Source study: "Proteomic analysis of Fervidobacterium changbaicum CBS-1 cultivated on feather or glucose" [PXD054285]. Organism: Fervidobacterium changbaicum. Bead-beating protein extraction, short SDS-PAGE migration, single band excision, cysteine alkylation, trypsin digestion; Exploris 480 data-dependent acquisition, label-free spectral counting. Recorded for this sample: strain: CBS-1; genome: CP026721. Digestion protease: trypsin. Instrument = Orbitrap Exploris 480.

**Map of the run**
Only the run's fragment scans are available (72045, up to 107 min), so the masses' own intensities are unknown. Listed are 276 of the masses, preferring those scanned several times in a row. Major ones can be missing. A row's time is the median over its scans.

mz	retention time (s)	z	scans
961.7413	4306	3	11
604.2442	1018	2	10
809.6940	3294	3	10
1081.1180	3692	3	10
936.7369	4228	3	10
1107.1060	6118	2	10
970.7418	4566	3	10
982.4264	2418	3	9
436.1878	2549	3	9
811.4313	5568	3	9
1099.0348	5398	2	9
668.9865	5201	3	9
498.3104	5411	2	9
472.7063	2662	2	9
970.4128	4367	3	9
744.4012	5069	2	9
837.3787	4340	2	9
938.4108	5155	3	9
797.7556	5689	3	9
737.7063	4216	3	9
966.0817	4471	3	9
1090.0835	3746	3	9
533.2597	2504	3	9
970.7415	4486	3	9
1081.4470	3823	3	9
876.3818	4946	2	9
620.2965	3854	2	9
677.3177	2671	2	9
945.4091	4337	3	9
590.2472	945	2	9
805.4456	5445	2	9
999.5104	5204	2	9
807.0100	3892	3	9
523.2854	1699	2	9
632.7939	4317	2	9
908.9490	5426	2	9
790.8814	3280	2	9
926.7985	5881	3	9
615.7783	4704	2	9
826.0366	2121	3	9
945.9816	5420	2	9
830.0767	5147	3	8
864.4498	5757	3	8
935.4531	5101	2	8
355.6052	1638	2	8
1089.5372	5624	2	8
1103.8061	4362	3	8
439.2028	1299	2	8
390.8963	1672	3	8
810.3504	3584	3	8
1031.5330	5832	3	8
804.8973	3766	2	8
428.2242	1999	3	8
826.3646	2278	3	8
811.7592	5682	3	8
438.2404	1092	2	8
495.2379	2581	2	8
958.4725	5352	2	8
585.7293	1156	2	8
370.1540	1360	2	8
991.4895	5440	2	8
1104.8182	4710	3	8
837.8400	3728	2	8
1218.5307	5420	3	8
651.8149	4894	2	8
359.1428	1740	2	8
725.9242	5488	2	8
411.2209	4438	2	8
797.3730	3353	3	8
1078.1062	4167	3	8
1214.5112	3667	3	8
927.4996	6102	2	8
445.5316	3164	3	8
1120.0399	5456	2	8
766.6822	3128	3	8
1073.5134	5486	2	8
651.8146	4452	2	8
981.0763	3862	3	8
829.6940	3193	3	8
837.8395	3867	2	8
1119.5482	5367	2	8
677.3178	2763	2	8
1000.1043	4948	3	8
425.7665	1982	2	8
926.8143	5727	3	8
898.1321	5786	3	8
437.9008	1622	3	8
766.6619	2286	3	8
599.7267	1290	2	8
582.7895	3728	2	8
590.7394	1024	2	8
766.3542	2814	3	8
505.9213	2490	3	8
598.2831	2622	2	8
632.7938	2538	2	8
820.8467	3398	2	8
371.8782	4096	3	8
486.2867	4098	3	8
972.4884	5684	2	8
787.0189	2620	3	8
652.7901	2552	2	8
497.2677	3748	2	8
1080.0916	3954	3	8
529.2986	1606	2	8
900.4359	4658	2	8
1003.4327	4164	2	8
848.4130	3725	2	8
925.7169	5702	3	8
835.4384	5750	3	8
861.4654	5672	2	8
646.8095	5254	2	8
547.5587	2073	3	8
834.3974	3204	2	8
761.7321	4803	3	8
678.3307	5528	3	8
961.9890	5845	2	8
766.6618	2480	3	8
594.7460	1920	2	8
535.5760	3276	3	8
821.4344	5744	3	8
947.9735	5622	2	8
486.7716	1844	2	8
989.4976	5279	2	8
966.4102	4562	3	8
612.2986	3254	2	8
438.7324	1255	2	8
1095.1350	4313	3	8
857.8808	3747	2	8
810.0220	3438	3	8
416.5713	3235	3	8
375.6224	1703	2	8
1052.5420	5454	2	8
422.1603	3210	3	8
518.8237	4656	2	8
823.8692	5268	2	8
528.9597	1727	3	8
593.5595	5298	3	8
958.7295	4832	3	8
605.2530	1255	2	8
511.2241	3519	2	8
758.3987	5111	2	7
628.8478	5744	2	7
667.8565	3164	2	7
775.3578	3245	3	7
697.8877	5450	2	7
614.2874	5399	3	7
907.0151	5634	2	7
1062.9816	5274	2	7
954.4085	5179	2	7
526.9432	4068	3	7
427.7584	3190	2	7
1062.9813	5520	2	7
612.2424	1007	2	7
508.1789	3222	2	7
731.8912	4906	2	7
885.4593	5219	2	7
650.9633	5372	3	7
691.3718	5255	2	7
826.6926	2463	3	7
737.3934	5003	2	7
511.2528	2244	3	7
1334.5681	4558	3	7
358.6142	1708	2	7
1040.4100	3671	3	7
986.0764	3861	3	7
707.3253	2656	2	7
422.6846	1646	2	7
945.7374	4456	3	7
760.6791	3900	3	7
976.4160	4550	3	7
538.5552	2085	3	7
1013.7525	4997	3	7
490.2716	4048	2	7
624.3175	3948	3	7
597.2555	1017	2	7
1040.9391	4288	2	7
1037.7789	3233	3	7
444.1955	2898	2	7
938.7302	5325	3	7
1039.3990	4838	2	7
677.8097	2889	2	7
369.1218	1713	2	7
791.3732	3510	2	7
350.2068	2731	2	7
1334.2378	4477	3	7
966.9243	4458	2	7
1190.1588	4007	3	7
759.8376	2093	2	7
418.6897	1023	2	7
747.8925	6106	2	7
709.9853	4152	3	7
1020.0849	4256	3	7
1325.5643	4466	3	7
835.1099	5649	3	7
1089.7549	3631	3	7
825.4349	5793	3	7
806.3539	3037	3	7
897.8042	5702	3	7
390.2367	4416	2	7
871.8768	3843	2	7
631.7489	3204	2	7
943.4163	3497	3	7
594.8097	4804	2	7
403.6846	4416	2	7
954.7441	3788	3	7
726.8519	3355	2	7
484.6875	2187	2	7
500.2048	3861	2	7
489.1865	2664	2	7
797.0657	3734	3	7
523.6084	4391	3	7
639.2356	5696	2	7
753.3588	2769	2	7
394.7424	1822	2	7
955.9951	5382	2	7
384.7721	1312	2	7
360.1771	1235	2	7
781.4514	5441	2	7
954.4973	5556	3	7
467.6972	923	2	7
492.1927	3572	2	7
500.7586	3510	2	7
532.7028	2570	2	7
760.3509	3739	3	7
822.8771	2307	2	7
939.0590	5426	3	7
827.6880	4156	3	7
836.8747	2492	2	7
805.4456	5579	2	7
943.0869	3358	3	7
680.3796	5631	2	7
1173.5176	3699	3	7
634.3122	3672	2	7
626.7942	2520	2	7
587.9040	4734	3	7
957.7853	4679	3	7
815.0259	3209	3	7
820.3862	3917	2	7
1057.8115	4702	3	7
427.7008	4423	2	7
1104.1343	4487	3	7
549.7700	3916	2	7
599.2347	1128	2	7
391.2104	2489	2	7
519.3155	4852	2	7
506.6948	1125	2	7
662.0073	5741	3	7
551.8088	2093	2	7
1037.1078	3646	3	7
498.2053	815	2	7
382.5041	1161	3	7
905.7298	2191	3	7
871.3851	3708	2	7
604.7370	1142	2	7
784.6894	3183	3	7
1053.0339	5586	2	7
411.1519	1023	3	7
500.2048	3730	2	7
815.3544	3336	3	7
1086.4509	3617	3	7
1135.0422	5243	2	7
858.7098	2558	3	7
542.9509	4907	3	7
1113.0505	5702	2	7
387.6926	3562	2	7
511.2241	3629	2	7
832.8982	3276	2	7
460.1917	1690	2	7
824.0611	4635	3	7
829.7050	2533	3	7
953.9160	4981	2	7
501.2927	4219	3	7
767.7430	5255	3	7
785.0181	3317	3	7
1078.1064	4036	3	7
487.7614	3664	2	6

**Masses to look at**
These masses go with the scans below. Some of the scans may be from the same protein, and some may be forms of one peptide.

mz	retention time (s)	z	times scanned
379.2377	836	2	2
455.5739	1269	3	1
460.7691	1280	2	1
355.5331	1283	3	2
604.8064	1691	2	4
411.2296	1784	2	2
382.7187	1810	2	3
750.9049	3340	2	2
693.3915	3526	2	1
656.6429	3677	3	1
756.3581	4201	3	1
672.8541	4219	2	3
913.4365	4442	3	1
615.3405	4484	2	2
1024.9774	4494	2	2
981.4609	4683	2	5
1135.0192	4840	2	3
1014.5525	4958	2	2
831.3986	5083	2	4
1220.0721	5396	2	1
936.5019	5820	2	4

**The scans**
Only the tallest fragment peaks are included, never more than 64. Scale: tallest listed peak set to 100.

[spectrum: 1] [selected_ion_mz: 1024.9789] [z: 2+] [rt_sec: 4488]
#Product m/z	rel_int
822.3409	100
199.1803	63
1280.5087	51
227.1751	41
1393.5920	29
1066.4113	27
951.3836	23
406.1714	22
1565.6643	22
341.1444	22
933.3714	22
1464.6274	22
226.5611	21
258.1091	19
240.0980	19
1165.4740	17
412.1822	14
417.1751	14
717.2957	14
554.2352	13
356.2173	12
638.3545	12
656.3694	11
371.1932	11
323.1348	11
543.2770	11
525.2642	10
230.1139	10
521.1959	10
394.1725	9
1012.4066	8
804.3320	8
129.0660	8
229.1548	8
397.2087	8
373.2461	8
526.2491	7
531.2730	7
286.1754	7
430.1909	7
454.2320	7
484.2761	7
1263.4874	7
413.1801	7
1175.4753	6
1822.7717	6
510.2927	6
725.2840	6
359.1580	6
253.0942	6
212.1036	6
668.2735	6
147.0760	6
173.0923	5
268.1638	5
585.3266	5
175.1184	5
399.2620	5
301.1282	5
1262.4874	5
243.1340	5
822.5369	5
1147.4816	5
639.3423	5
Identified fragments: internal TA (173.0923); a2 (199.1803); internal QT-H2O (212.1036); b2 (227.1751); internal QT (230.1139); internal EQ-H2O (240.0980); internal IE (243.1340); internal DH (253.0942); internal EQ (258.1091); internal TAI-H2O (268.1638); internal TAI (286.1754); internal HY (301.1282); internal EQT-H2O (341.1444); b3 (356.2173); internal EQT (359.1580); internal IEQ (371.1932); y3 (406.1714); internal PGFD (417.1751); internal EQTA (430.1909); b4 (484.2761); y4 (521.1959); internal PGFDH (554.2352); b5 (585.3266); b6-H2O (638.3545); b6-NH3 (639.3423); b6 (656.3694); y5 (668.2735); internal PGFDHY (717.2957); y6 (725.2840); y7-H2O (804.3320); y7 (822.3409); y8-H2O (933.3714); y8 (951.3836); y9 (1066.4113); y10-H2O (1147.4816); y10 (1165.4740); y11-H2O (1262.4874); y11-H2O M+1 (1263.4874); y11 (1280.5087); y12 (1393.5920); y13 (1464.6274); y14 (1565.6643); y16 (1822.7717)
Proposed peptide: LIEQTAIDVDEPGFDHYS
How sure: 0.99
Other candidates: none found
From: Peptidase S8 (CBS1_04240, A0ABX5QRB4)

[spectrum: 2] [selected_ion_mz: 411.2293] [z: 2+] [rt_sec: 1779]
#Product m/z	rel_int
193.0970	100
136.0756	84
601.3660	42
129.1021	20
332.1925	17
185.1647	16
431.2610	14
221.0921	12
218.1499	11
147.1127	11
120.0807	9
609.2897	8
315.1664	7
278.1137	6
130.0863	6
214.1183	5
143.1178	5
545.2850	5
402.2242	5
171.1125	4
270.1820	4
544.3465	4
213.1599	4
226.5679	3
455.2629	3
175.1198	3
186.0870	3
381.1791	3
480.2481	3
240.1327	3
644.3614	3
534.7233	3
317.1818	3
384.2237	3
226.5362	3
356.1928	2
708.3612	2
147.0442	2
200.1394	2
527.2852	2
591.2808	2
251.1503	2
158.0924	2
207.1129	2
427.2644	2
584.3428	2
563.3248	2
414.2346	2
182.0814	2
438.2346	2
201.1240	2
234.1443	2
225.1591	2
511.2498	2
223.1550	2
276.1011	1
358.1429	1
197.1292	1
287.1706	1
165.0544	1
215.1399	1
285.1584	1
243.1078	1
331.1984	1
Identified fragments: y1-H2O (129.1021); y1-NH3 (130.0863); immonium Y (136.0756); internal GL-CO (143.1178); y1 (147.1127); internal NA-CO (158.0924); internal GL (171.1125); internal LV-CO (185.1647); internal NA (186.0870); a2 (193.0970); y2-H2O (200.1394); y2-NH3 (201.1240); internal LV (213.1599); internal VN (214.1183); y2 (218.1499); b2 (221.0921); internal GLV (270.1820); b3 (278.1137); y3-NH3 (315.1664); y3 (332.1925); internal GLVN (384.2237); parent-H2O(2+) (402.2242); y4-NH3 (414.2346); y4 (431.2610); y5 (544.3465); y6-NH3 (584.3428); y6 (601.3660)
Proposed peptide: GYGLVNAK
How sure: 0.99
Other candidates: none found
From: Peptidase S8 (CBS1_04240, A0ABX5QRB4)

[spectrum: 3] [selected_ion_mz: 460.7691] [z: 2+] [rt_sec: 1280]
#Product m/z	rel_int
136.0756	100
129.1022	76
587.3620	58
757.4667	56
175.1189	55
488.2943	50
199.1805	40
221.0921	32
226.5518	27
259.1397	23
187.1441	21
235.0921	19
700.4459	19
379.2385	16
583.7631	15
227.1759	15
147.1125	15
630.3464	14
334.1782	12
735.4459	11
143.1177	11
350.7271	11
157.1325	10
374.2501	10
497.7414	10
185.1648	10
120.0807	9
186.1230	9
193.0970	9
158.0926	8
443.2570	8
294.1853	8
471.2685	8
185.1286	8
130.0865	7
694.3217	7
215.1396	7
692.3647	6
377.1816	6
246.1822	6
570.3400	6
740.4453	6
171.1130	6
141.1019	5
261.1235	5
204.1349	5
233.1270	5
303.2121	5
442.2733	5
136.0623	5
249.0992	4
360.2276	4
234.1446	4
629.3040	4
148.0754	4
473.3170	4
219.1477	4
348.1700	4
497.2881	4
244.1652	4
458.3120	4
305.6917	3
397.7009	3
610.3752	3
Identified fragments: immonium Y (136.0756); internal GL-CO (143.1177); y1-NH3 (158.0926); internal GL (171.1130); y1 (175.1189); a2 (193.0970); b2 (221.0921); y5(2+) (294.1853); y2 (303.2121); b3 (334.1782); y6(2+) (350.7271); y3 (374.2501); y7(2+) (379.2385); y4-NH3 (471.2685); y4 (488.2943); y5-NH3 (570.3400); y5 (587.3620); y6 (700.4459); y7-NH3 (740.4453); y7 (757.4667)
Proposed peptide: YGLVNAKR
How sure: 0.99
Other candidates: none found
From: Peptidase S8 (CBS1_04240, A0ABX5QRB4)

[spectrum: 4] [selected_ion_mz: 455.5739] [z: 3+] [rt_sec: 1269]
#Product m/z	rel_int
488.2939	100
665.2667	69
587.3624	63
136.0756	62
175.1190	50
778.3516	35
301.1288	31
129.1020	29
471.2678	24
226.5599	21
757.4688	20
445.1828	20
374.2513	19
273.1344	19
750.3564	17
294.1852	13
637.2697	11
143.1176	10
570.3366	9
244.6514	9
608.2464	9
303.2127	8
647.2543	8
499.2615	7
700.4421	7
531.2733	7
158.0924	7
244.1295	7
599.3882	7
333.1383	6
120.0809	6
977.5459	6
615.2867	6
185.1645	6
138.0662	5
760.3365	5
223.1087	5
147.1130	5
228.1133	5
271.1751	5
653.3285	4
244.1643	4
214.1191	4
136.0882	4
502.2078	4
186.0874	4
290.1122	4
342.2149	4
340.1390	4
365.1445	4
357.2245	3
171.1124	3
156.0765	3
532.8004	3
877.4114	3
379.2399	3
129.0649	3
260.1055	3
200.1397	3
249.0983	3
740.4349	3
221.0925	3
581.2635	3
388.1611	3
Against scan 3, the neutral mass is about 444.18 Da heavier. Shared peaks include scan 3's y2, y3, y4, y5, y5(2+), y6, y7 and y7(2+). Moved by the same mass: scan 3's b2 to 665.2667 (b6 here), b3 to 778.3516 (b7 here).
Identified fragments: immonium Y (136.0756); internal GL-CO (143.1176); y1-NH3 (158.0924); internal GL (171.1124); y1 (175.1190); internal NA (186.0874); internal AK (200.1397); internal VN (214.1191); internal GY (221.0925); y4(2+) (244.6514); a2 (273.1344); y5(2+) (294.1852); b2 (301.1288); y2 (303.2127); b6(2+) (333.1383); y6-NH3(2+) (342.2149); y3-NH3 (357.2245); internal SGYG (365.1445); y3 (374.2513); y7(2+) (379.2399); b3 (388.1611); b4 (445.1828); y4-NH3 (471.2678); y4 (488.2939); y10(2+) (532.8004); y5-NH3 (570.3366); y5 (587.3624); b5 (608.2464); a6 (637.2697); b6-H2O (647.2543); b6 (665.2667); y6 (700.4421); y7-NH3 (740.4349); a7 (750.3564); y7 (757.4688); b7-H2O (760.3365); b7 (778.3516); b8 (877.4114); y9 (977.5459)
Proposed peptide: HYSGYGLVNAKR
How sure: 0.99
Other candidates: none found
From: Peptidase S8 (CBS1_04240, A0ABX5QRB4)

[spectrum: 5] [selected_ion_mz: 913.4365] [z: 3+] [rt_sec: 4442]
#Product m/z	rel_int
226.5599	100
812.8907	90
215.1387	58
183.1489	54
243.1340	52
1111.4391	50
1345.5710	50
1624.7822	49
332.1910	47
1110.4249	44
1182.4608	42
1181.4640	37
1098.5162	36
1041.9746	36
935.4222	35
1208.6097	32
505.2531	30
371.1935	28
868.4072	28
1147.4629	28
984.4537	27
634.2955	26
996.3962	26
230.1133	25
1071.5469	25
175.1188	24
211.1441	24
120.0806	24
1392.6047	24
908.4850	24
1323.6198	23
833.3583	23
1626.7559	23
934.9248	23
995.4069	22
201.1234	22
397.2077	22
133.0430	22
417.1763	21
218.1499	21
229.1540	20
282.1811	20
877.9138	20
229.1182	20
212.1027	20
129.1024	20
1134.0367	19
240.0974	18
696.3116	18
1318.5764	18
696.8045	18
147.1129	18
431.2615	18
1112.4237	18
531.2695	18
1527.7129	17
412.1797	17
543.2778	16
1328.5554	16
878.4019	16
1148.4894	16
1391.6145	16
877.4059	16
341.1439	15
Relative to scan 2, this peptide measures about 1916.84 Da heavier. Shared peaks include that scan's y1, y2, y3 and y4.
Identified fragments: immonium F (120.0806); y1-H2O (129.1024); y1 (147.1129); y2-NH3 (201.1234); internal QT-H2O (212.1027); a2 (215.1387); y2 (218.1499); internal ID (229.1182); internal QT (230.1133); b2 (243.1340); y3 (332.1910); b3 (371.1935); internal PGFD (417.1763); y4 (431.2615); b5 (543.2778); y15(2+) (812.8907); y16-H2O(2+) (868.4072); y16(2+) (877.4059); y16(2+) M+1 (877.9138); y9 (908.4850); y17(2+) (934.9248); y17(2+) M+1 (935.4222); y18(2+) (984.4537); y19(2+) (1041.9746); y10 (1071.5469); y20(2+) (1098.5162); y21(2+) (1134.0367); y11 (1208.6097); y14 (1527.7129); y15 (1624.7822)
Proposed peptide: IEQTAIDVDEPGFDHYSGYGLVNAK
How sure: 0.99
Other candidates: none found
From: Peptidase S8 (CBS1_04240, A0ABX5QRB4)

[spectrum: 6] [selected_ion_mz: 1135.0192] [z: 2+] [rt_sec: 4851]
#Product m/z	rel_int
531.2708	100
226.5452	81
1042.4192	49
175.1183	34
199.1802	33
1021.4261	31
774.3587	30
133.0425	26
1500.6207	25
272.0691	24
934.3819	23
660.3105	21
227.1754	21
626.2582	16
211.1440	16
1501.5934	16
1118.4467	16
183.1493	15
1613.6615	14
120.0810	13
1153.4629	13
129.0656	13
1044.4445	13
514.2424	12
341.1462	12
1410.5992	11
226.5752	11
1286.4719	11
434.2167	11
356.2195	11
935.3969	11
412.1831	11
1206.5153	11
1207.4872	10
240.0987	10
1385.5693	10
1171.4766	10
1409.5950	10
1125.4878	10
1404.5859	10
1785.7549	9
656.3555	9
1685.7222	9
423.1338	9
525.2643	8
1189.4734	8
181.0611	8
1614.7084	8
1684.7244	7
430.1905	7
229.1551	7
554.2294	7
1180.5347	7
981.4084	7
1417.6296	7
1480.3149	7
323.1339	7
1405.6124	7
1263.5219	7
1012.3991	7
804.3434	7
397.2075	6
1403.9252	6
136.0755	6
Against scan 1, the neutral mass is about 220.08 Da heavier. The peaks in common include scan 1's b2, b3 and b6. Shifted by that mass: scan 1's y3 to 626.2582 (y5 here), y7 to 1042.4192 (y9 here), y8 to 1171.4766 (y10 here), y9 to 1286.4719 (y11 here), y10 to 1385.5693 (y12 here).
Identified fragments: immonium F (120.0810); immonium Y (136.0755); a2 (199.1802); b2 (227.1754); b3 (356.2195); internal EQTA (430.1905); y5 (626.2582); b6 (656.3555); y9 (1042.4192); y10-H2O (1153.4629); y10 (1171.4766); y11 (1286.4719); y12 (1385.5693); y13 (1500.6207); y14 (1613.6615); y15 (1684.7244); y15 M+1 (1685.7222); y16 (1785.7549)
Proposed peptide: LIEQTAIDVDEPGFDHYSGY
How sure: 0.99
Other candidates: none found
From: Peptidase S8 (CBS1_04240, A0ABX5QRB4)

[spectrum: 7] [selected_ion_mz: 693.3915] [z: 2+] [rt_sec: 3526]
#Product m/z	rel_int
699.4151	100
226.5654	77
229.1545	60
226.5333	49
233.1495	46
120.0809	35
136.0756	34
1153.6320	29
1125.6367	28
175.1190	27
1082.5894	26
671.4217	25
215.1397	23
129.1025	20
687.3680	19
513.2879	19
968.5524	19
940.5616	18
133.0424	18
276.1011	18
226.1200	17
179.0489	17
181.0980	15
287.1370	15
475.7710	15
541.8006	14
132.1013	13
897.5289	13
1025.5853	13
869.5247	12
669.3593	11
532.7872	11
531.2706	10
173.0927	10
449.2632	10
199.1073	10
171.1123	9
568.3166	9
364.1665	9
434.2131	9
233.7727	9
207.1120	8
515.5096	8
Identified fragments: y1 (132.1013); internal PT-CO (171.1123); internal TA (173.0927); internal PT-H2O (181.0980); internal PT (199.1073); y2-H2O (215.1397); y2 (233.1495); internal TAGG (287.1370); b9(2+) (449.2632); b10-H2O(2+) (475.7710); b11(2+) (513.2879); b12-H2O(2+) (532.7872); b12(2+) (541.8006); b6-H2O (568.3166); y8-H2O (669.3593); a7 (671.4217); y8 (687.3680); b7 (699.4151); a9 (869.5247); b9 (897.5289); a10 (940.5616); b10 (968.5524); b11 (1025.5853); b12 (1082.5894); a13 (1125.6367); b13 (1153.6320)
Proposed peptide: RALSGTLPTAGGATL
How sure: 0.99
Other candidates: none found
From: Peptidase S8 (CBS1_04240, A0ABX5QRB4)

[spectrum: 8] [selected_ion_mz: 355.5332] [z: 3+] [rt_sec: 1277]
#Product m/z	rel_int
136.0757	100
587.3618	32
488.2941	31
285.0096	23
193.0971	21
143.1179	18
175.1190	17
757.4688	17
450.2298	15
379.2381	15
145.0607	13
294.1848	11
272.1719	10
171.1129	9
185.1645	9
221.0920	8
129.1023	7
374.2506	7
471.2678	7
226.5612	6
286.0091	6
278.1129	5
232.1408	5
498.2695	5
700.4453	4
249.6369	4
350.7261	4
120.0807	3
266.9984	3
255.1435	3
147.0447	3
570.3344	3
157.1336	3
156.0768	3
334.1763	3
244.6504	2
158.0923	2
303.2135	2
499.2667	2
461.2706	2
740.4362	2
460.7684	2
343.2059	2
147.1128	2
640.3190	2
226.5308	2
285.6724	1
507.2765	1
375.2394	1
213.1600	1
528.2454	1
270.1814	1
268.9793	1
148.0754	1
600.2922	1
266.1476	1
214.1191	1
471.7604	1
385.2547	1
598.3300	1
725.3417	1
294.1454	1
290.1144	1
Compared with scan 3, this peptide measures about 144.05 Da heavier. The peaks in common include that scan's y3, y4, y5, y5(2+), y6, y6(2+), y7 and y7(2+).
Identified fragments: immonium Y (136.0757); internal GL-CO (143.1179); b2 (145.0607); y1-NH3 (158.0923); internal GL (171.1129); y1 (175.1190); internal LV-CO (185.1645); internal GY-CO (193.0971); internal LV (213.1600); internal VN (214.1191); internal GY (221.0920); y4(2+) (244.6504); internal GLV (270.1814); internal GYG (278.1129); y5-NH3(2+) (285.6724); b3-H2O (290.1144); y5(2+) (294.1848); y2 (303.2135); internal YGL (334.1763); y6(2+) (350.7261); y3 (374.2506); y7(2+) (379.2381); y8(2+) (460.7684); y8(2+) M+1 (461.2706); y4-NH3 (471.2678); y4 (488.2941); y5-NH3 (570.3344); y5 (587.3618); y6 (700.4453); y7-NH3 (740.4362); y7 (757.4688)
Proposed peptide: SGYGLVNAKR
How sure: 0.99
Other candidates: none found
From: Peptidase S8 (CBS1_04240, A0ABX5QRB4)

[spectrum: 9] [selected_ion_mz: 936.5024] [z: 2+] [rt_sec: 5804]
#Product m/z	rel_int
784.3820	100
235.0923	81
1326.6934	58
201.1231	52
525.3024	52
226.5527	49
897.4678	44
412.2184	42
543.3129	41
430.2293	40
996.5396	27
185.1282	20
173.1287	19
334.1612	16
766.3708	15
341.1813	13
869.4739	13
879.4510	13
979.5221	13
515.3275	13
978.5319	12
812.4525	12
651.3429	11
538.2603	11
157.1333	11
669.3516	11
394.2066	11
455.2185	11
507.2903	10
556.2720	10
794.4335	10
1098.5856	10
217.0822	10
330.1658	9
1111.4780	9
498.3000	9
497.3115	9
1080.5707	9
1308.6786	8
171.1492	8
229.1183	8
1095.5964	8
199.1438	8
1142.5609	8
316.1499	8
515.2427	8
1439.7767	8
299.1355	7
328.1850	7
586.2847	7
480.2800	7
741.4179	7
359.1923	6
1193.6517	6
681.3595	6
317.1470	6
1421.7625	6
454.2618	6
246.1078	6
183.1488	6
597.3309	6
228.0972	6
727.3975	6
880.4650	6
Identified fragments: a2 (157.1333); internal VV-CO (171.1492); internal LS-CO (173.1287); b2 (185.1282); internal VV (199.1438); internal LS (201.1231); y2-H2O (217.0822); internal SGT-H2O (228.0972); internal LD (229.1183); y2 (235.0923); internal SGT (246.1078); y3-H2O (316.1499); internal DIV (328.1850); internal TLD (330.1658); y3 (334.1612); internal LSGT (359.1923); b5-H2O (412.2184); b5 (430.2293); b6-H2O (525.3024); b6 (543.3129); b8 (741.4179); b9-H2O (794.4335); b9 (812.4525); b10 (869.4739); b12-H2O (979.5221); b13-H2O (1080.5707); b13 (1098.5856); b14-H2O (1193.6517); b15-H2O (1308.6786); b15 (1326.6934); b16-H2O (1421.7625); b16 (1439.7767)
Proposed peptide: ALSGTLPTAGGATLDIVVTD
How sure: 0.99
Other candidates: none found
From: Peptidase S8 (CBS1_04240, A0ABX5QRB4)

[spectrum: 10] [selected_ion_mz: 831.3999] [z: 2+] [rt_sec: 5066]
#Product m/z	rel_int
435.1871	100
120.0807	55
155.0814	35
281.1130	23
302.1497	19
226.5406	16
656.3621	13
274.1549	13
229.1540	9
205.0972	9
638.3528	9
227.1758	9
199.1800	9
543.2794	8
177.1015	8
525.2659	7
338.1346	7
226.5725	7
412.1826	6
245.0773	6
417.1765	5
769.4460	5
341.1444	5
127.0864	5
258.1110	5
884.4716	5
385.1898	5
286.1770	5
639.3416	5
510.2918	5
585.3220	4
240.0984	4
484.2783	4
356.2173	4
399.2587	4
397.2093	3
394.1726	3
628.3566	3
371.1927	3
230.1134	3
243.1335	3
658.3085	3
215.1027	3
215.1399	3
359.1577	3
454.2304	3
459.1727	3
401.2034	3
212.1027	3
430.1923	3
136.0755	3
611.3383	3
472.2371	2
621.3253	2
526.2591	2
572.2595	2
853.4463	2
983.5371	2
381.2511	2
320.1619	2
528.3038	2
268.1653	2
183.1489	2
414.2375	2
Against scan 1, this peptide measures about 387.16 Da lighter. Recurring here: scan 1's b2, b3, b4, b5 and b6. Moved by the same mass: that scan's y5 to 281.1130 (y2 here), y6 to 338.1346 (y3 here), y7 to 435.1871 (y4 here).
Identified fragments: immonium F (120.0807); internal PG-CO (127.0864); internal PG (155.0814); internal GF-CO (177.1015); a2 (199.1800); internal GF (205.0972); internal QT-H2O (212.1027); internal DV (215.1027); internal IE-CO (215.1399); b2 (227.1758); internal QT (230.1134); internal IE (243.1335); internal DE (245.0773); internal TAI-H2O (268.1653); y2 (281.1130); internal TAI (286.1770); internal PGF (302.1497); y3 (338.1346); internal EQT-H2O (341.1444); b3 (356.2173); internal EQT (359.1577); internal IEQ (371.1927); internal TAID (401.2034); internal QTAI (414.2375); y4-H2O (417.1765); internal EQTA (430.1923); y4 (435.1871); internal DVDE (459.1727); internal IEQT (472.2371); b4 (484.2783); b5 (585.3220); b6-H2O (638.3528); b6-NH3 (639.3416); b6 (656.3621); b7 (769.4460); b8 (884.4716); b9 (983.5371)
Proposed peptide: LIEQTAIDVDEPGFD
How sure: 0.99
Other candidates: none found
From: Peptidase S8 (CBS1_04240, A0ABX5QRB4)

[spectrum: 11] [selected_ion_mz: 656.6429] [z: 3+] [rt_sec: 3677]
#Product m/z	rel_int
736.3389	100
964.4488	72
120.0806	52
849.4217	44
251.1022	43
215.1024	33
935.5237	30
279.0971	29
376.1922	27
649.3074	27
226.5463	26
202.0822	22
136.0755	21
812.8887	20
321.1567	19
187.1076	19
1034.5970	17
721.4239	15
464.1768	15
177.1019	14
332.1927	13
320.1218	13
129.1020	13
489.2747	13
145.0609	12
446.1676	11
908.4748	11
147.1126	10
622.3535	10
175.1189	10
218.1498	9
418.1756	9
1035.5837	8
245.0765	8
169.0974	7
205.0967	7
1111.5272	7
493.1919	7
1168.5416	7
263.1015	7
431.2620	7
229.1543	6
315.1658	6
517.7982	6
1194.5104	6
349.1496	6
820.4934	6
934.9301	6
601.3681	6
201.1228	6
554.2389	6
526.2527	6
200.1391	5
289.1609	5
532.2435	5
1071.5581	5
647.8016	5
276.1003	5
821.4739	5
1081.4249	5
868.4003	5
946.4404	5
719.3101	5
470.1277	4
Against scan 5, the neutral mass is about 770.38 Da lighter. Recurring here: that scan's y1, y2, y3, y4, y9, y10, y15(2+) and y17(2+).
Identified fragments: immonium F (120.0806); y1-H2O (129.1020); immonium Y (136.0755); y1 (147.1126); a2 (187.1076); y2-H2O (200.1391); y2-NH3 (201.1228); b2 (215.1024); y2 (218.1498); y3-NH3 (315.1658); internal GFD (320.1218); y3 (332.1927); y4 (431.2620); internal PGFDH (554.2389); y6 (601.3681); y15(2+) (812.8887); y16-H2O(2+) (868.4003); y9 (908.4748); y17(2+) (934.9301); y10 (1071.5581)
Proposed peptide: VDEPGFDHYSGYGLVNAK
How sure: 0.99
Other candidates: none found
From: Peptidase S8 (CBS1_04240, A0ABX5QRB4)

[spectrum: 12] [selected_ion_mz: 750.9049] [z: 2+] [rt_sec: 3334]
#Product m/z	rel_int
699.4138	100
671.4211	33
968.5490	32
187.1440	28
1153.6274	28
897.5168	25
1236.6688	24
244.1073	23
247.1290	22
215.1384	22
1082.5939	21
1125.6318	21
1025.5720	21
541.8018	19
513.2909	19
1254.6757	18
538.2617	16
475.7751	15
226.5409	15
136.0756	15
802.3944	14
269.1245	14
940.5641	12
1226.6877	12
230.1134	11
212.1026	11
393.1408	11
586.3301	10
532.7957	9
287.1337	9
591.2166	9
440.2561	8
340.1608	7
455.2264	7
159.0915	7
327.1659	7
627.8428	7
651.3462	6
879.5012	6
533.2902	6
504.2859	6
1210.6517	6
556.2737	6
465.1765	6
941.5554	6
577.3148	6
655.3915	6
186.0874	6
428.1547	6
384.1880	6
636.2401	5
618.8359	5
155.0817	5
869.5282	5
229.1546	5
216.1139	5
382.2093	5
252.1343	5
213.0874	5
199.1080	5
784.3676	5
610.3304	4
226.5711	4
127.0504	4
Relative to scan 7, this peptide measures about 115.03 Da heavier. Shared peaks include that scan's b7, b9, b10, b11, b11(2+), b12, b12(2+) and b13. Shifted by that mass: scan 7's y1 to 247.1290 (y2 here), y8 to 802.3944 (y9 here).
Identified fragments: internal AGG (186.0874); internal TL-CO (187.1440); internal PT (199.1080); internal TAG-H2O (212.1026); internal TL (215.1384); internal TAG (230.1134); y2 (247.1290); internal TAGG (287.1337); internal PTAG (327.1659); internal PTAGG (384.1880); b9-H2O(2+) (440.2561); internal PTAGGA (455.2264); b10-H2O(2+) (475.7751); b11-H2O(2+) (504.2859); b11(2+) (513.2909); b12-H2O(2+) (532.7957); b12-NH3(2+) (533.2902); b12(2+) (541.8018); b13(2+) (577.3148); b6 (586.3301); b14-H2O(2+) (618.8359); b14(2+) (627.8428); a7 (671.4211); b7 (699.4138); y9 (802.3944); b9-H2O (879.5012); b9 (897.5168); b10 (968.5490); b11 (1025.5720); b12 (1082.5939); a13 (1125.6318); b13 (1153.6274); a14 (1226.6877); b14-H2O (1236.6688); b14 (1254.6757)
Proposed peptide: RALSGTLPTAGGATLD
How sure: 0.99
Other candidates: none found
From: Peptidase S8 (CBS1_04240, A0ABX5QRB4)

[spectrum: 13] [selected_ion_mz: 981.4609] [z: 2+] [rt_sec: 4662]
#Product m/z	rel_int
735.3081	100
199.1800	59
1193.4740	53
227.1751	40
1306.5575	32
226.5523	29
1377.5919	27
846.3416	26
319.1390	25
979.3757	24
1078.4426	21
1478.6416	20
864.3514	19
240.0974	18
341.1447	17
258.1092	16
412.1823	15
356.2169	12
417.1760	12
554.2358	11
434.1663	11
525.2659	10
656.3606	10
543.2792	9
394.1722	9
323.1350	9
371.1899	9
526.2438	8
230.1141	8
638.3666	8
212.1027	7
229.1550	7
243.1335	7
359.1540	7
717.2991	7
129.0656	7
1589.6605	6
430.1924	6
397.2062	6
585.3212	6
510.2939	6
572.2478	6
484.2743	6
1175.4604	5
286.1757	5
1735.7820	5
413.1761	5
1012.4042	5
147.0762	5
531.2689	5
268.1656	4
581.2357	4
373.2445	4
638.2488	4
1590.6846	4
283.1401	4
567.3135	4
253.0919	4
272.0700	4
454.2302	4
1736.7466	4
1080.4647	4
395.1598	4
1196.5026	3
Compared with scan 1, this peptide measures about 87.04 Da lighter. Recurring here: that scan's b2, b3, b4, b5 and b6. Shifted by that mass: that scan's y3 to 319.1390 (y2 here), y4 to 434.1663 (y3 here), y5 to 581.2357 (y4 here), y7 to 735.3081 (y6 here), y8 to 864.3514 (y7 here).
Identified fragments: a2 (199.1800); internal QT-H2O (212.1027); b2 (227.1751); internal QT (230.1141); internal EQ-H2O (240.0974); internal IE (243.1335); internal DH (253.0919); internal EQ (258.1092); internal TAI-H2O (268.1656); internal TAI (286.1757); y2 (319.1390); internal EQT-H2O (341.1447); b3 (356.2169); internal EQT (359.1540); internal IEQ (371.1899); internal PGFD (417.1760); internal EQTA (430.1924); y3 (434.1663); b4 (484.2743); internal PGFDH (554.2358); b5-H2O (567.3135); y4 (581.2357); b5 (585.3212); b6 (656.3606); y6-H2O (717.2991); y6 (735.3081); y7-H2O (846.3416); y7 (864.3514); y8 (979.3757); y9 (1078.4426); y10-H2O (1175.4604); y10 (1193.4740); y11 (1306.5575); y12 (1377.5919); y13 (1478.6416); y14-NH3 (1589.6605)
Proposed peptide: LIEQTAIDVDEPGFDHY
How sure: 0.99
Other candidates: none found
From: Peptidase S8 (CBS1_04240, A0ABX5QRB4)

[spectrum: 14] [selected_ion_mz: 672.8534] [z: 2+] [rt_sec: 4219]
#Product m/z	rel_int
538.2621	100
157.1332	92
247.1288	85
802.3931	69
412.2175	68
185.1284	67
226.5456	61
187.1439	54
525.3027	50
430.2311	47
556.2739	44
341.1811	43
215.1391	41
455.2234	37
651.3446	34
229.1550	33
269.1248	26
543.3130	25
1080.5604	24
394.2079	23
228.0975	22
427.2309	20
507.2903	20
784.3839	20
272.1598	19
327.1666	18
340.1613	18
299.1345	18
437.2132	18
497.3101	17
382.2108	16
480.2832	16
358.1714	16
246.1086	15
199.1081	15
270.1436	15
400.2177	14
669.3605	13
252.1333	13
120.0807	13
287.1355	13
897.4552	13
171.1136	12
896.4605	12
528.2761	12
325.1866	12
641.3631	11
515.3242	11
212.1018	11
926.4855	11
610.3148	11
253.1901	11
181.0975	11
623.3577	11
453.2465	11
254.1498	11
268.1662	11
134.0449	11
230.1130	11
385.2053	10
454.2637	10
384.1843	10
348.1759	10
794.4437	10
Against scan 12, this peptide measures about 156.10 Da lighter. The peaks in common include that scan's y2 and y9. Shifted by that mass: that scan's b6 to 430.2311 (b5 here), b7 to 543.3130 (b6 here), b12 to 926.4855 (b11 here).
Identified fragments: y1 (134.0449); a2 (157.1332); b2 (185.1284); internal TAG-H2O (212.1018); internal SGT-H2O (228.0975); internal TAG (230.1130); internal SGT (246.1086); y2 (247.1288); internal PTA-H2O (252.1333); b3-H2O (254.1498); internal PTA (270.1436); b3 (272.1598); internal TAGG (287.1355); internal PTAG (327.1666); y3 (348.1759); internal PTAGG (384.1843); b5-H2O (412.2175); b5 (430.2311); internal PTAGGA (455.2234); b6-H2O (525.3027); b6 (543.3130); y9-H2O (784.3839); b9-H2O (794.4437); y9 (802.3931); b11 (926.4855); b13-H2O (1080.5604)
Proposed peptide: ALSGTLPTAGGATLD
How sure: 0.99
Other candidates: none found
From: Peptidase S8 (CBS1_04240, A0ABX5QRB4)

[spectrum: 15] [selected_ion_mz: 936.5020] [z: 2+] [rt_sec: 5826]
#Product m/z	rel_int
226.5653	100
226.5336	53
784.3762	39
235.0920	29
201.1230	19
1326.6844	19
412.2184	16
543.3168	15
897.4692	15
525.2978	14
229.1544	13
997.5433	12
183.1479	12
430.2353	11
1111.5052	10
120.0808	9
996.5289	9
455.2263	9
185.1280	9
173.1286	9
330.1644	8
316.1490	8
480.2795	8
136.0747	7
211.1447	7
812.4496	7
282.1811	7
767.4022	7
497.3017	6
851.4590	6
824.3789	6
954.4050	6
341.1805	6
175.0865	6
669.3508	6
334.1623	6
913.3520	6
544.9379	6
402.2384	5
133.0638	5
Same precursor as scan 9 and at about the same time. Recurring here: scan 9's b2, b5, b6, b9, b15, y2 and y3.
Identified fragments: b2 (185.1280); y2 (235.0920); y3-H2O (316.1490); internal TLD (330.1644); y3 (334.1623); a5 (402.2384); b5-H2O (412.2184); b5 (430.2353); internal PTAGGA (455.2263); b6-H2O (525.2978); b6 (543.3168); b9 (812.4496); b10-H2O (851.4590); b12 (997.5433); b15 (1326.6844)
Proposed peptide: ALSGTLPTAGGATLDIVVTD
How sure: 0.90
Other candidates: none found
From: Peptidase S8 (CBS1_04240, A0ABX5QRB4)

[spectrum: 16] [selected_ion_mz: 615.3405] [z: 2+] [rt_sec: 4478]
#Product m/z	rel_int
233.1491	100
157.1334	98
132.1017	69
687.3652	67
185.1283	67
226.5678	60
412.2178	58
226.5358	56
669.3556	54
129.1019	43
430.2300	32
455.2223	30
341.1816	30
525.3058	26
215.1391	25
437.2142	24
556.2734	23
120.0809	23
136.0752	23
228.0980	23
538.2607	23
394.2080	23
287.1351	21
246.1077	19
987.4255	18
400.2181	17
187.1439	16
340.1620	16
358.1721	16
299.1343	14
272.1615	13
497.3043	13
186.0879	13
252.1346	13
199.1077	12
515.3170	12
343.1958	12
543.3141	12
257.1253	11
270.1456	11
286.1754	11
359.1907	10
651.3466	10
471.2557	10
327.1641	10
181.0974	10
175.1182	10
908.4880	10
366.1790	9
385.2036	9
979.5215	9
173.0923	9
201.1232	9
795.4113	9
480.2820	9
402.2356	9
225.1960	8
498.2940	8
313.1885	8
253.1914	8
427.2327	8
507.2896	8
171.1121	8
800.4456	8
Relative to scan 14, the neutral mass is about 115.03 Da lighter. Recurring here: that scan's b2, b3, b5 and b6. Moved by the same mass: scan 14's y2 to 132.1017 (y1 here), y3 to 233.1491 (y2 here), y9 to 687.3652 (y8 here).
Identified fragments: y1 (132.1017); a2 (157.1334); internal PT-CO (171.1121); internal TA (173.0923); internal PT-H2O (181.0974); b2 (185.1283); internal AGG (186.0879); internal PT (199.1077); internal LS (201.1232); y2-H2O (215.1391); internal SGT-H2O (228.0980); y2 (233.1491); internal SGT (246.1077); internal PTA-H2O (252.1346); internal AGGA (257.1253); internal PTA (270.1456); b3 (272.1615); y3-H2O (286.1754); internal TAGG (287.1351); internal PTAG (327.1641); y4-H2O (343.1958); internal LSGT (359.1907); y5-H2O (400.2181); a5 (402.2356); b5-H2O (412.2178); b5 (430.2300); internal PTAGGA (455.2223); y6-H2O (471.2557); a6 (515.3170); b6-H2O (525.3058); b6 (543.3141); y8-H2O (669.3556); y8 (687.3652); y9 (800.4456); b11-H2O (908.4880); b12-H2O (979.5215)
Proposed peptide: ALSGTLPTAGGATL
How sure: 0.90
Other candidates: none found
From: Peptidase S8 (CBS1_04240, A0ABX5QRB4)

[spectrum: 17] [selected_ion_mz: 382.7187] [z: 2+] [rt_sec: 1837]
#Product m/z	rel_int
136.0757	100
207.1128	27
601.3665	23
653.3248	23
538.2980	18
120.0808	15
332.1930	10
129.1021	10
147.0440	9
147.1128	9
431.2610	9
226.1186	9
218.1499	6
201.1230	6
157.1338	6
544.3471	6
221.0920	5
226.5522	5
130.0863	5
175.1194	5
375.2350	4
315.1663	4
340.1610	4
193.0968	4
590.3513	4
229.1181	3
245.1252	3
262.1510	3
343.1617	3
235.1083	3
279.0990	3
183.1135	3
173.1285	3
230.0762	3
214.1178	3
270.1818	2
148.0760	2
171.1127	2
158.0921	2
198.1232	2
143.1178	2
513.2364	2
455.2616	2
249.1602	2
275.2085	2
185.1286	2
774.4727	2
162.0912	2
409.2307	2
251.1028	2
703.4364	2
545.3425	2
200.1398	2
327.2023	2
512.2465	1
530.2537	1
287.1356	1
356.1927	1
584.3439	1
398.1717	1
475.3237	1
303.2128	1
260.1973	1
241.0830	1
Compared with scan 2, this peptide measures about 57.02 Da lighter. The peaks in common include scan 2's y1, y2, y3, y4, y5 and y6. Shifted by that mass: that scan's b3 to 221.0920 (b2 here).
Identified fragments: y1-H2O (129.1021); y1-NH3 (130.0863); immonium Y (136.0757); internal GL-CO (143.1178); y1 (147.1128); internal GL (171.1127); a2 (193.0968); y2-H2O (200.1398); y2-NH3 (201.1230); internal VN (214.1178); y2 (218.1499); b2 (221.0920); internal GLV (270.1818); y3-NH3 (315.1663); internal LVN (327.2023); y3 (332.1930); y4 (431.2610); y5 (544.3471); y6-NH3 (584.3439); y6 (601.3665)
Proposed peptide: YGLVNAK
How sure: 0.99
Other candidates: none found
From: Peptidase S8 (CBS1_04240, A0ABX5QRB4)

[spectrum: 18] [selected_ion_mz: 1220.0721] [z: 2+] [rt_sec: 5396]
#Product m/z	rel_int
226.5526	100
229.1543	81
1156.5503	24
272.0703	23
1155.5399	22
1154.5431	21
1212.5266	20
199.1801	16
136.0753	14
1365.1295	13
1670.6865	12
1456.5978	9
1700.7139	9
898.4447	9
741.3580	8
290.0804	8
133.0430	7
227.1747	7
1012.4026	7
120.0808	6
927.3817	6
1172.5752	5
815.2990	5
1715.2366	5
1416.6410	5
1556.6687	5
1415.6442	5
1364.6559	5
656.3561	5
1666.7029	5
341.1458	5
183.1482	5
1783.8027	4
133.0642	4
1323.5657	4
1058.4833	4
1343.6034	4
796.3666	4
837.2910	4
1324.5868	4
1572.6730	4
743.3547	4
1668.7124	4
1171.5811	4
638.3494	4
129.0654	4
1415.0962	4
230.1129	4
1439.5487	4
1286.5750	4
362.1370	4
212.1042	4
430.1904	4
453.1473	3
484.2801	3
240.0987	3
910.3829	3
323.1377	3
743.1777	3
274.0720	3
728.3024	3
Relative to scan 6, the neutral mass is about 170.11 Da heavier. The peaks in common include that scan's b2 and b6. Moved by the same mass: scan 6's y5 to 796.3666 (y7 here), y9 to 1212.5266 (y11 here), y11 to 1456.5978 (y13 here), y14 to 1783.8027 (y16 here).
Identified fragments: immonium F (120.0808); immonium Y (136.0753); a2 (199.1801); b2 (227.1747); internal EQTA (430.1904); b4 (484.2801); b6-H2O (638.3494); b6 (656.3561); y7 (796.3666); b21(2+) (1154.5431); y11 (1212.5266); y12-H2O (1323.5657); b13-NH3 (1364.6559); y13 (1456.5978); y15 (1670.6865); y16 (1783.8027)
Proposed peptide: LIEQTAIDVDEPGFDHYSGYGL
How sure: 0.90
Other candidates: none found
From: Peptidase S8 (CBS1_04240, A0ABX5QRB4)

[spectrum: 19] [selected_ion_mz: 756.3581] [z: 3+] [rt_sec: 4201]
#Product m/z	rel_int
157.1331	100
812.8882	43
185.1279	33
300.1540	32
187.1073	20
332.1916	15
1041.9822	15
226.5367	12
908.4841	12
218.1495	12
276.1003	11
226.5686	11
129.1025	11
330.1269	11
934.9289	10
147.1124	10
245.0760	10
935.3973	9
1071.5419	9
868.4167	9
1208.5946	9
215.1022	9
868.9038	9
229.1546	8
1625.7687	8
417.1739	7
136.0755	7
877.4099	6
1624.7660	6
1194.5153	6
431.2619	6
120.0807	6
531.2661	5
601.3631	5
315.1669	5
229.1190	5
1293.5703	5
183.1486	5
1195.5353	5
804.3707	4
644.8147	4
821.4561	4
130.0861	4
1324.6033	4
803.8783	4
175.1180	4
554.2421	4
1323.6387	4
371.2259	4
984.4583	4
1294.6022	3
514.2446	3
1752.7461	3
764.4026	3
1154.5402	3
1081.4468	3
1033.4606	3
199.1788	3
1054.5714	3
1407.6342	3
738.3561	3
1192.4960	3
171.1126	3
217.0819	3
Compared with scan 11, this peptide measures about 299.15 Da heavier. Recurring here: scan 11's y2, y3, y4, y6, y9, y10, y15(2+) and y17(2+). Moved by the same mass: that scan's b2 to 514.2446 (b5 here).
Identified fragments: immonium F (120.0807); y1-H2O (129.1025); y1-NH3 (130.0861); immonium Y (136.0755); y1 (147.1124); a2 (157.1331); internal GL (171.1126); b2 (185.1279); internal DV-CO (187.1073); internal DV (215.1022); internal DE-CO (217.0819); y2 (218.1495); internal ID (229.1190); internal DE (245.0760); b3 (300.1540); y3-NH3 (315.1669); internal DVD (330.1269); y3 (332.1916); internal PGFD (417.1739); y4 (431.2619); b5 (514.2446); y6 (601.3631); y15-H2O(2+) (803.8783); y15-NH3(2+) (804.3707); y15(2+) (812.8882); y8 (821.4561); y16-H2O(2+) (868.4167); y16-NH3(2+) (868.9038); y16(2+) (877.4099); y9 (908.4841); y17(2+) (934.9289); y18(2+) (984.4583); y19-NH3(2+) (1033.4606); y19(2+) (1041.9822); y10 (1071.5419); y11 (1208.5946); y12 (1323.6387); y15 (1624.7660); y15 M+1 (1625.7687)
Proposed peptide: AIDVDEPGFDHYSGYGLVNAK
How sure: 0.99
Other candidates: none found
From: Peptidase S8 (CBS1_04240, A0ABX5QRB4)

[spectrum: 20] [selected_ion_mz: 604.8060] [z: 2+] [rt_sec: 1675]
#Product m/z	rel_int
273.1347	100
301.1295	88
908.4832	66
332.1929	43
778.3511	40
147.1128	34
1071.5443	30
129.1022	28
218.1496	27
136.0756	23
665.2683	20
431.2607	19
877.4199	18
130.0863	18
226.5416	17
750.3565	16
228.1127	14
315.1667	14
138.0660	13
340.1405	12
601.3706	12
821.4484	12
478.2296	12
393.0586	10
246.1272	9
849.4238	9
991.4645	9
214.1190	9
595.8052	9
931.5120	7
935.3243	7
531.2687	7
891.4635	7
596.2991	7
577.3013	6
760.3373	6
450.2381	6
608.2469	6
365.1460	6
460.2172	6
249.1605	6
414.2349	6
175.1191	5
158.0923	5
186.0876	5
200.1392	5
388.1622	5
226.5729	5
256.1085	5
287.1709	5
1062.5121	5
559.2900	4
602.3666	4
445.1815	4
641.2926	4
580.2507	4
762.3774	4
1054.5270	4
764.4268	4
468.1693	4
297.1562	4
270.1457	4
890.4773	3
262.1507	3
Relative to scan 4, this peptide measures about 156.10 Da lighter. Recurring here: that scan's b2, b3, b4, b5, b6, b7 and b8. Shifted by that mass: scan 4's y2 to 147.1128 (y1 here), y3 to 218.1496 (y2 here), y4 to 332.1929 (y3 here), y5 to 431.2607 (y4 here), y7 to 601.3706 (y6 here).
Identified fragments: y1-H2O (129.1022); y1-NH3 (130.0863); immonium Y (136.0756); y1 (147.1128); internal NA-CO (158.0923); internal NA (186.0876); y2-H2O (200.1392); internal VN (214.1190); y2 (218.1496); a2 (273.1347); b2 (301.1295); y3-NH3 (315.1667); y3 (332.1929); internal SGYG (365.1460); b3 (388.1622); y4-NH3 (414.2349); y4 (431.2607); b4 (445.1815); a5 (580.2507); parent-H2O(2+) (595.8052); parent-NH3(2+) (596.2991); y6 (601.3706); b5 (608.2469); b6 (665.2683); a7 (750.3565); b7-H2O (760.3373); y7 (764.4268); b7 (778.3511); y8 (821.4484); a8 (849.4238); b8 (877.4199); y9-H2O (890.4773); y9-NH3 (891.4635); y9 (908.4832); b9 (991.4645); y10-NH3 (1054.5270); y10 (1071.5443)
Proposed peptide: HYSGYGLVNAK
How sure: 0.99
Other candidates: none found
From: Peptidase S8 (CBS1_04240, A0ABX5QRB4)

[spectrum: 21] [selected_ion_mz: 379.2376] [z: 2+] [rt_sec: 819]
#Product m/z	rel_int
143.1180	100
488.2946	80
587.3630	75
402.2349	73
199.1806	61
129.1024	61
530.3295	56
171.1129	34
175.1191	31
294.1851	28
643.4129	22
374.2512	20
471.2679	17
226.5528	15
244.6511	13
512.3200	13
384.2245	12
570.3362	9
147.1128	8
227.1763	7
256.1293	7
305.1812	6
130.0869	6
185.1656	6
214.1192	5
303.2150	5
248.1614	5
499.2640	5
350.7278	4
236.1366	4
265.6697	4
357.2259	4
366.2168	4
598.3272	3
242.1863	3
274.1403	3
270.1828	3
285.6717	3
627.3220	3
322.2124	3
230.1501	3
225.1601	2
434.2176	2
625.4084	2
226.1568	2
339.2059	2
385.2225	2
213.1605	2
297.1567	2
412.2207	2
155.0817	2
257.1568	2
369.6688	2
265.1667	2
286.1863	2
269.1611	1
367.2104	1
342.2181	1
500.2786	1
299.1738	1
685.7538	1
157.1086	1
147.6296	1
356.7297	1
Against scan 3, this peptide measures about 163.06 Da lighter. Recurring here: scan 3's y1, y2, y3, y4, y5, y5(2+) and y6(2+). Shifted by that mass: scan 3's b3 to 171.1129 (b2 here).
Identified fragments: a2 (143.1180); y1-H2O (157.1086); b2 (171.1129); y1 (175.1191); internal LV-CO (185.1656); internal LV (213.1605); internal VN (214.1192); y4-NH3(2+) (236.1366); a3 (242.1863); y4(2+) (244.6511); b3 (270.1828); y5-NH3(2+) (285.6717); y2-NH3 (286.1863); y5(2+) (294.1851); y2 (303.2150); y6-NH3(2+) (342.2181); y6(2+) (350.7278); y3-NH3 (357.2259); b4-H2O (366.2168); y3 (374.2512); b4 (384.2245); y4-NH3 (471.2679); y4 (488.2946); y5-NH3 (570.3362); y5 (587.3630)
Proposed peptide: GLVNAKR
How sure: 0.99
Other candidates: none found
From: Peptidase S8 (CBS1_04240, A0ABX5QRB4)

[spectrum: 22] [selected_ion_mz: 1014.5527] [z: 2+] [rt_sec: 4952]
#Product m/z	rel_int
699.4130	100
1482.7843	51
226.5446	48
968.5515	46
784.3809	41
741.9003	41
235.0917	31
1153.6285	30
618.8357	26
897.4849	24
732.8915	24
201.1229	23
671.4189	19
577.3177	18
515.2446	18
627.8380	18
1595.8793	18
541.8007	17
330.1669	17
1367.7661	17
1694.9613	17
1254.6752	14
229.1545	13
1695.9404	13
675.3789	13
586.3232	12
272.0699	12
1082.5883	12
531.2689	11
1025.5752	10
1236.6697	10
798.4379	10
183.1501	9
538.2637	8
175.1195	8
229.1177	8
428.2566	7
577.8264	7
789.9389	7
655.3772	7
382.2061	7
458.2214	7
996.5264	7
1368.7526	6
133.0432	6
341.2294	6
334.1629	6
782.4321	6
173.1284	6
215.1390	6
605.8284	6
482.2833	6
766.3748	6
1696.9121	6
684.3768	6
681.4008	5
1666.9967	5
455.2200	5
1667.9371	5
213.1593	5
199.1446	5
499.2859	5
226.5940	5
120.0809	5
Relative to scan 9, the neutral mass is about 156.10 Da heavier. Recurring here: scan 9's y2 and y3. Shifted by that mass: that scan's b2 to 341.2294 (b3 here), b5 to 586.3232 (b6 here), b6 to 699.4130 (b7 here), b9 to 968.5515 (b10 here), b10 to 1025.5752 (b11 here).
Identified fragments: internal LS-CO (173.1284); internal VV (199.1446); internal LS (201.1229); internal IV (213.1593); internal TL (215.1390); internal LD (229.1177); y2 (235.0917); internal TLD (330.1669); y3 (334.1629); b3 (341.2294); b4 (428.2566); internal PTAGGA (455.2200); b12(2+) (541.8007); b13(2+) (577.3177); b6 (586.3232); b14-H2O(2+) (618.8357); b14(2+) (627.8380); a7 (671.4189); b15-H2O(2+) (675.3789); b7-H2O (681.4008); b15(2+) (684.3768); b7 (699.4130); b16-H2O(2+) (732.8915); b16(2+) (741.9003); b17-NH3(2+) (789.9389); b17(2+) (798.4379); b10 (968.5515); b11 (1025.5752); b12 (1082.5883); b13 (1153.6285); b14-H2O (1236.6697); b14 (1254.6752); b15 (1367.7661); b16 (1482.7843); b17 (1595.8793); b18 (1694.9613)
Proposed peptide: RALSGTLPTAGGATLDIVVTD
How sure: 0.99
Other candidates: none found
From: Peptidase S8 (CBS1_04240, A0ABX5QRB4)

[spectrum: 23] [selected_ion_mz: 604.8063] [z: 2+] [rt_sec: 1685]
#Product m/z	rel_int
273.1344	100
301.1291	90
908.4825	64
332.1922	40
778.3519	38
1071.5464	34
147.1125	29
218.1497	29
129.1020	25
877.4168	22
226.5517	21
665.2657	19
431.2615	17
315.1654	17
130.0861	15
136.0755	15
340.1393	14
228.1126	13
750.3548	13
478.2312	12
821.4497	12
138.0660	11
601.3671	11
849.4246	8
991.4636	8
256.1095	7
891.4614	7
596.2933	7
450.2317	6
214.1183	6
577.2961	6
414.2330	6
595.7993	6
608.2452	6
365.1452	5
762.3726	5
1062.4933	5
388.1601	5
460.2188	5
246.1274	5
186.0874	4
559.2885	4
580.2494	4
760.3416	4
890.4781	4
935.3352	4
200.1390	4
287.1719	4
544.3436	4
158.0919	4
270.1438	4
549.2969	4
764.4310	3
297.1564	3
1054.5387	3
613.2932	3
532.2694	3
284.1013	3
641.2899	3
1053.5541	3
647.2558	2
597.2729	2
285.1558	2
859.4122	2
Same precursor as scan 20 and at about the same time. The peaks in common include that scan's y2, y3, y4, y6, y7, y8, y9 and y10.
Identified fragments: y1-H2O (129.1020); y1-NH3 (130.0861); immonium Y (136.0755); y1 (147.1125); internal NA-CO (158.0919); internal NA (186.0874); y2-H2O (200.1390); internal VN (214.1183); y2 (218.1497); a2 (273.1344); internal VNA (285.1558); b2 (301.1291); y3-NH3 (315.1654); y3 (332.1922); internal SGYG (365.1452); b3 (388.1601); y4-NH3 (414.2330); y4 (431.2615); y5 (544.3436); a5 (580.2494); parent-H2O(2+) (595.7993); parent-NH3(2+) (596.2933); y6 (601.3671); b5 (608.2452); b6-H2O (647.2558); b6 (665.2657); a7 (750.3548); b7-H2O (760.3416); y7 (764.4310); b7 (778.3519); y8 (821.4497); a8 (849.4246); b8-H2O (859.4122); b8 (877.4168); y9-H2O (890.4781); y9-NH3 (891.4614); y9 (908.4825); b9 (991.4636); b10 (1062.4933); y10 (1071.5464)
Proposed peptide: HYSGYGLVNAK
How sure: 0.99
Other candidates: none found
From: Peptidase S8 (CBS1_04240, A0ABX5QRB4)

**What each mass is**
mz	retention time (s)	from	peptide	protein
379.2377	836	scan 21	GLVNAKR	Peptidase S8 (A0ABX5QRB4)
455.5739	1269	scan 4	HYSGYGLVNAKR	Peptidase S8 (A0ABX5QRB4)
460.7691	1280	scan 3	YGLVNAKR	Peptidase S8 (A0ABX5QRB4)
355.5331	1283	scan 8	SGYGLVNAKR	Peptidase S8 (A0ABX5QRB4)
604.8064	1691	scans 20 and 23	HYSGYGLVNAK	Peptidase S8 (A0ABX5QRB4)
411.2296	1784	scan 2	GYGLVNAK	Peptidase S8 (A0ABX5QRB4)
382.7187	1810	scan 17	YGLVNAK	Peptidase S8 (A0ABX5QRB4)
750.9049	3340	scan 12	RALSGTLPTAGGATLD	Peptidase S8 (A0ABX5QRB4)
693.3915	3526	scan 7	RALSGTLPTAGGATL	Peptidase S8 (A0ABX5QRB4)
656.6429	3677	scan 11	VDEPGFDHYSGYGLVNAK	Peptidase S8 (A0ABX5QRB4)
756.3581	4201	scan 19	AIDVDEPGFDHYSGYGLVNAK	Peptidase S8 (A0ABX5QRB4)
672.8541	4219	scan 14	ALSGTLPTAGGATLD	Peptidase S8 (A0ABX5QRB4)
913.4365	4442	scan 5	IEQTAIDVDEPGFDHYSGYGLVNAK	Peptidase S8 (A0ABX5QRB4)
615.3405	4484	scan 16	ALSGTLPTAGGATL	Peptidase S8 (A0ABX5QRB4)
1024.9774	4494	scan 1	LIEQTAIDVDEPGFDHYS	Peptidase S8 (A0ABX5QRB4)
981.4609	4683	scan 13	LIEQTAIDVDEPGFDHY	Peptidase S8 (A0ABX5QRB4)
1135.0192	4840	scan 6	LIEQTAIDVDEPGFDHYSGY	Peptidase S8 (A0ABX5QRB4)
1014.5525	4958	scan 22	RALSGTLPTAGGATLDIVVTD	Peptidase S8 (A0ABX5QRB4)
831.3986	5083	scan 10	LIEQTAIDVDEPGFD	Peptidase S8 (A0ABX5QRB4)
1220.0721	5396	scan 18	LIEQTAIDVDEPGFDHYSGYGL	Peptidase S8 (A0ABX5QRB4)
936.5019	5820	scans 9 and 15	ALSGTLPTAGGATLDIVVTD	Peptidase S8 (A0ABX5QRB4)

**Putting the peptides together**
- Scans 1, 2, 3, 4, 5, 6, 7, 8, 9, 10, 11, 12, 13, 14, 15, 16, 17, 18, 19, 20, 21, 22 and 23: 21 peptides of Peptidase S8 (CBS1_04240, A0ABX5QRB4). These scans cover residues 431-477 of its 686 residues.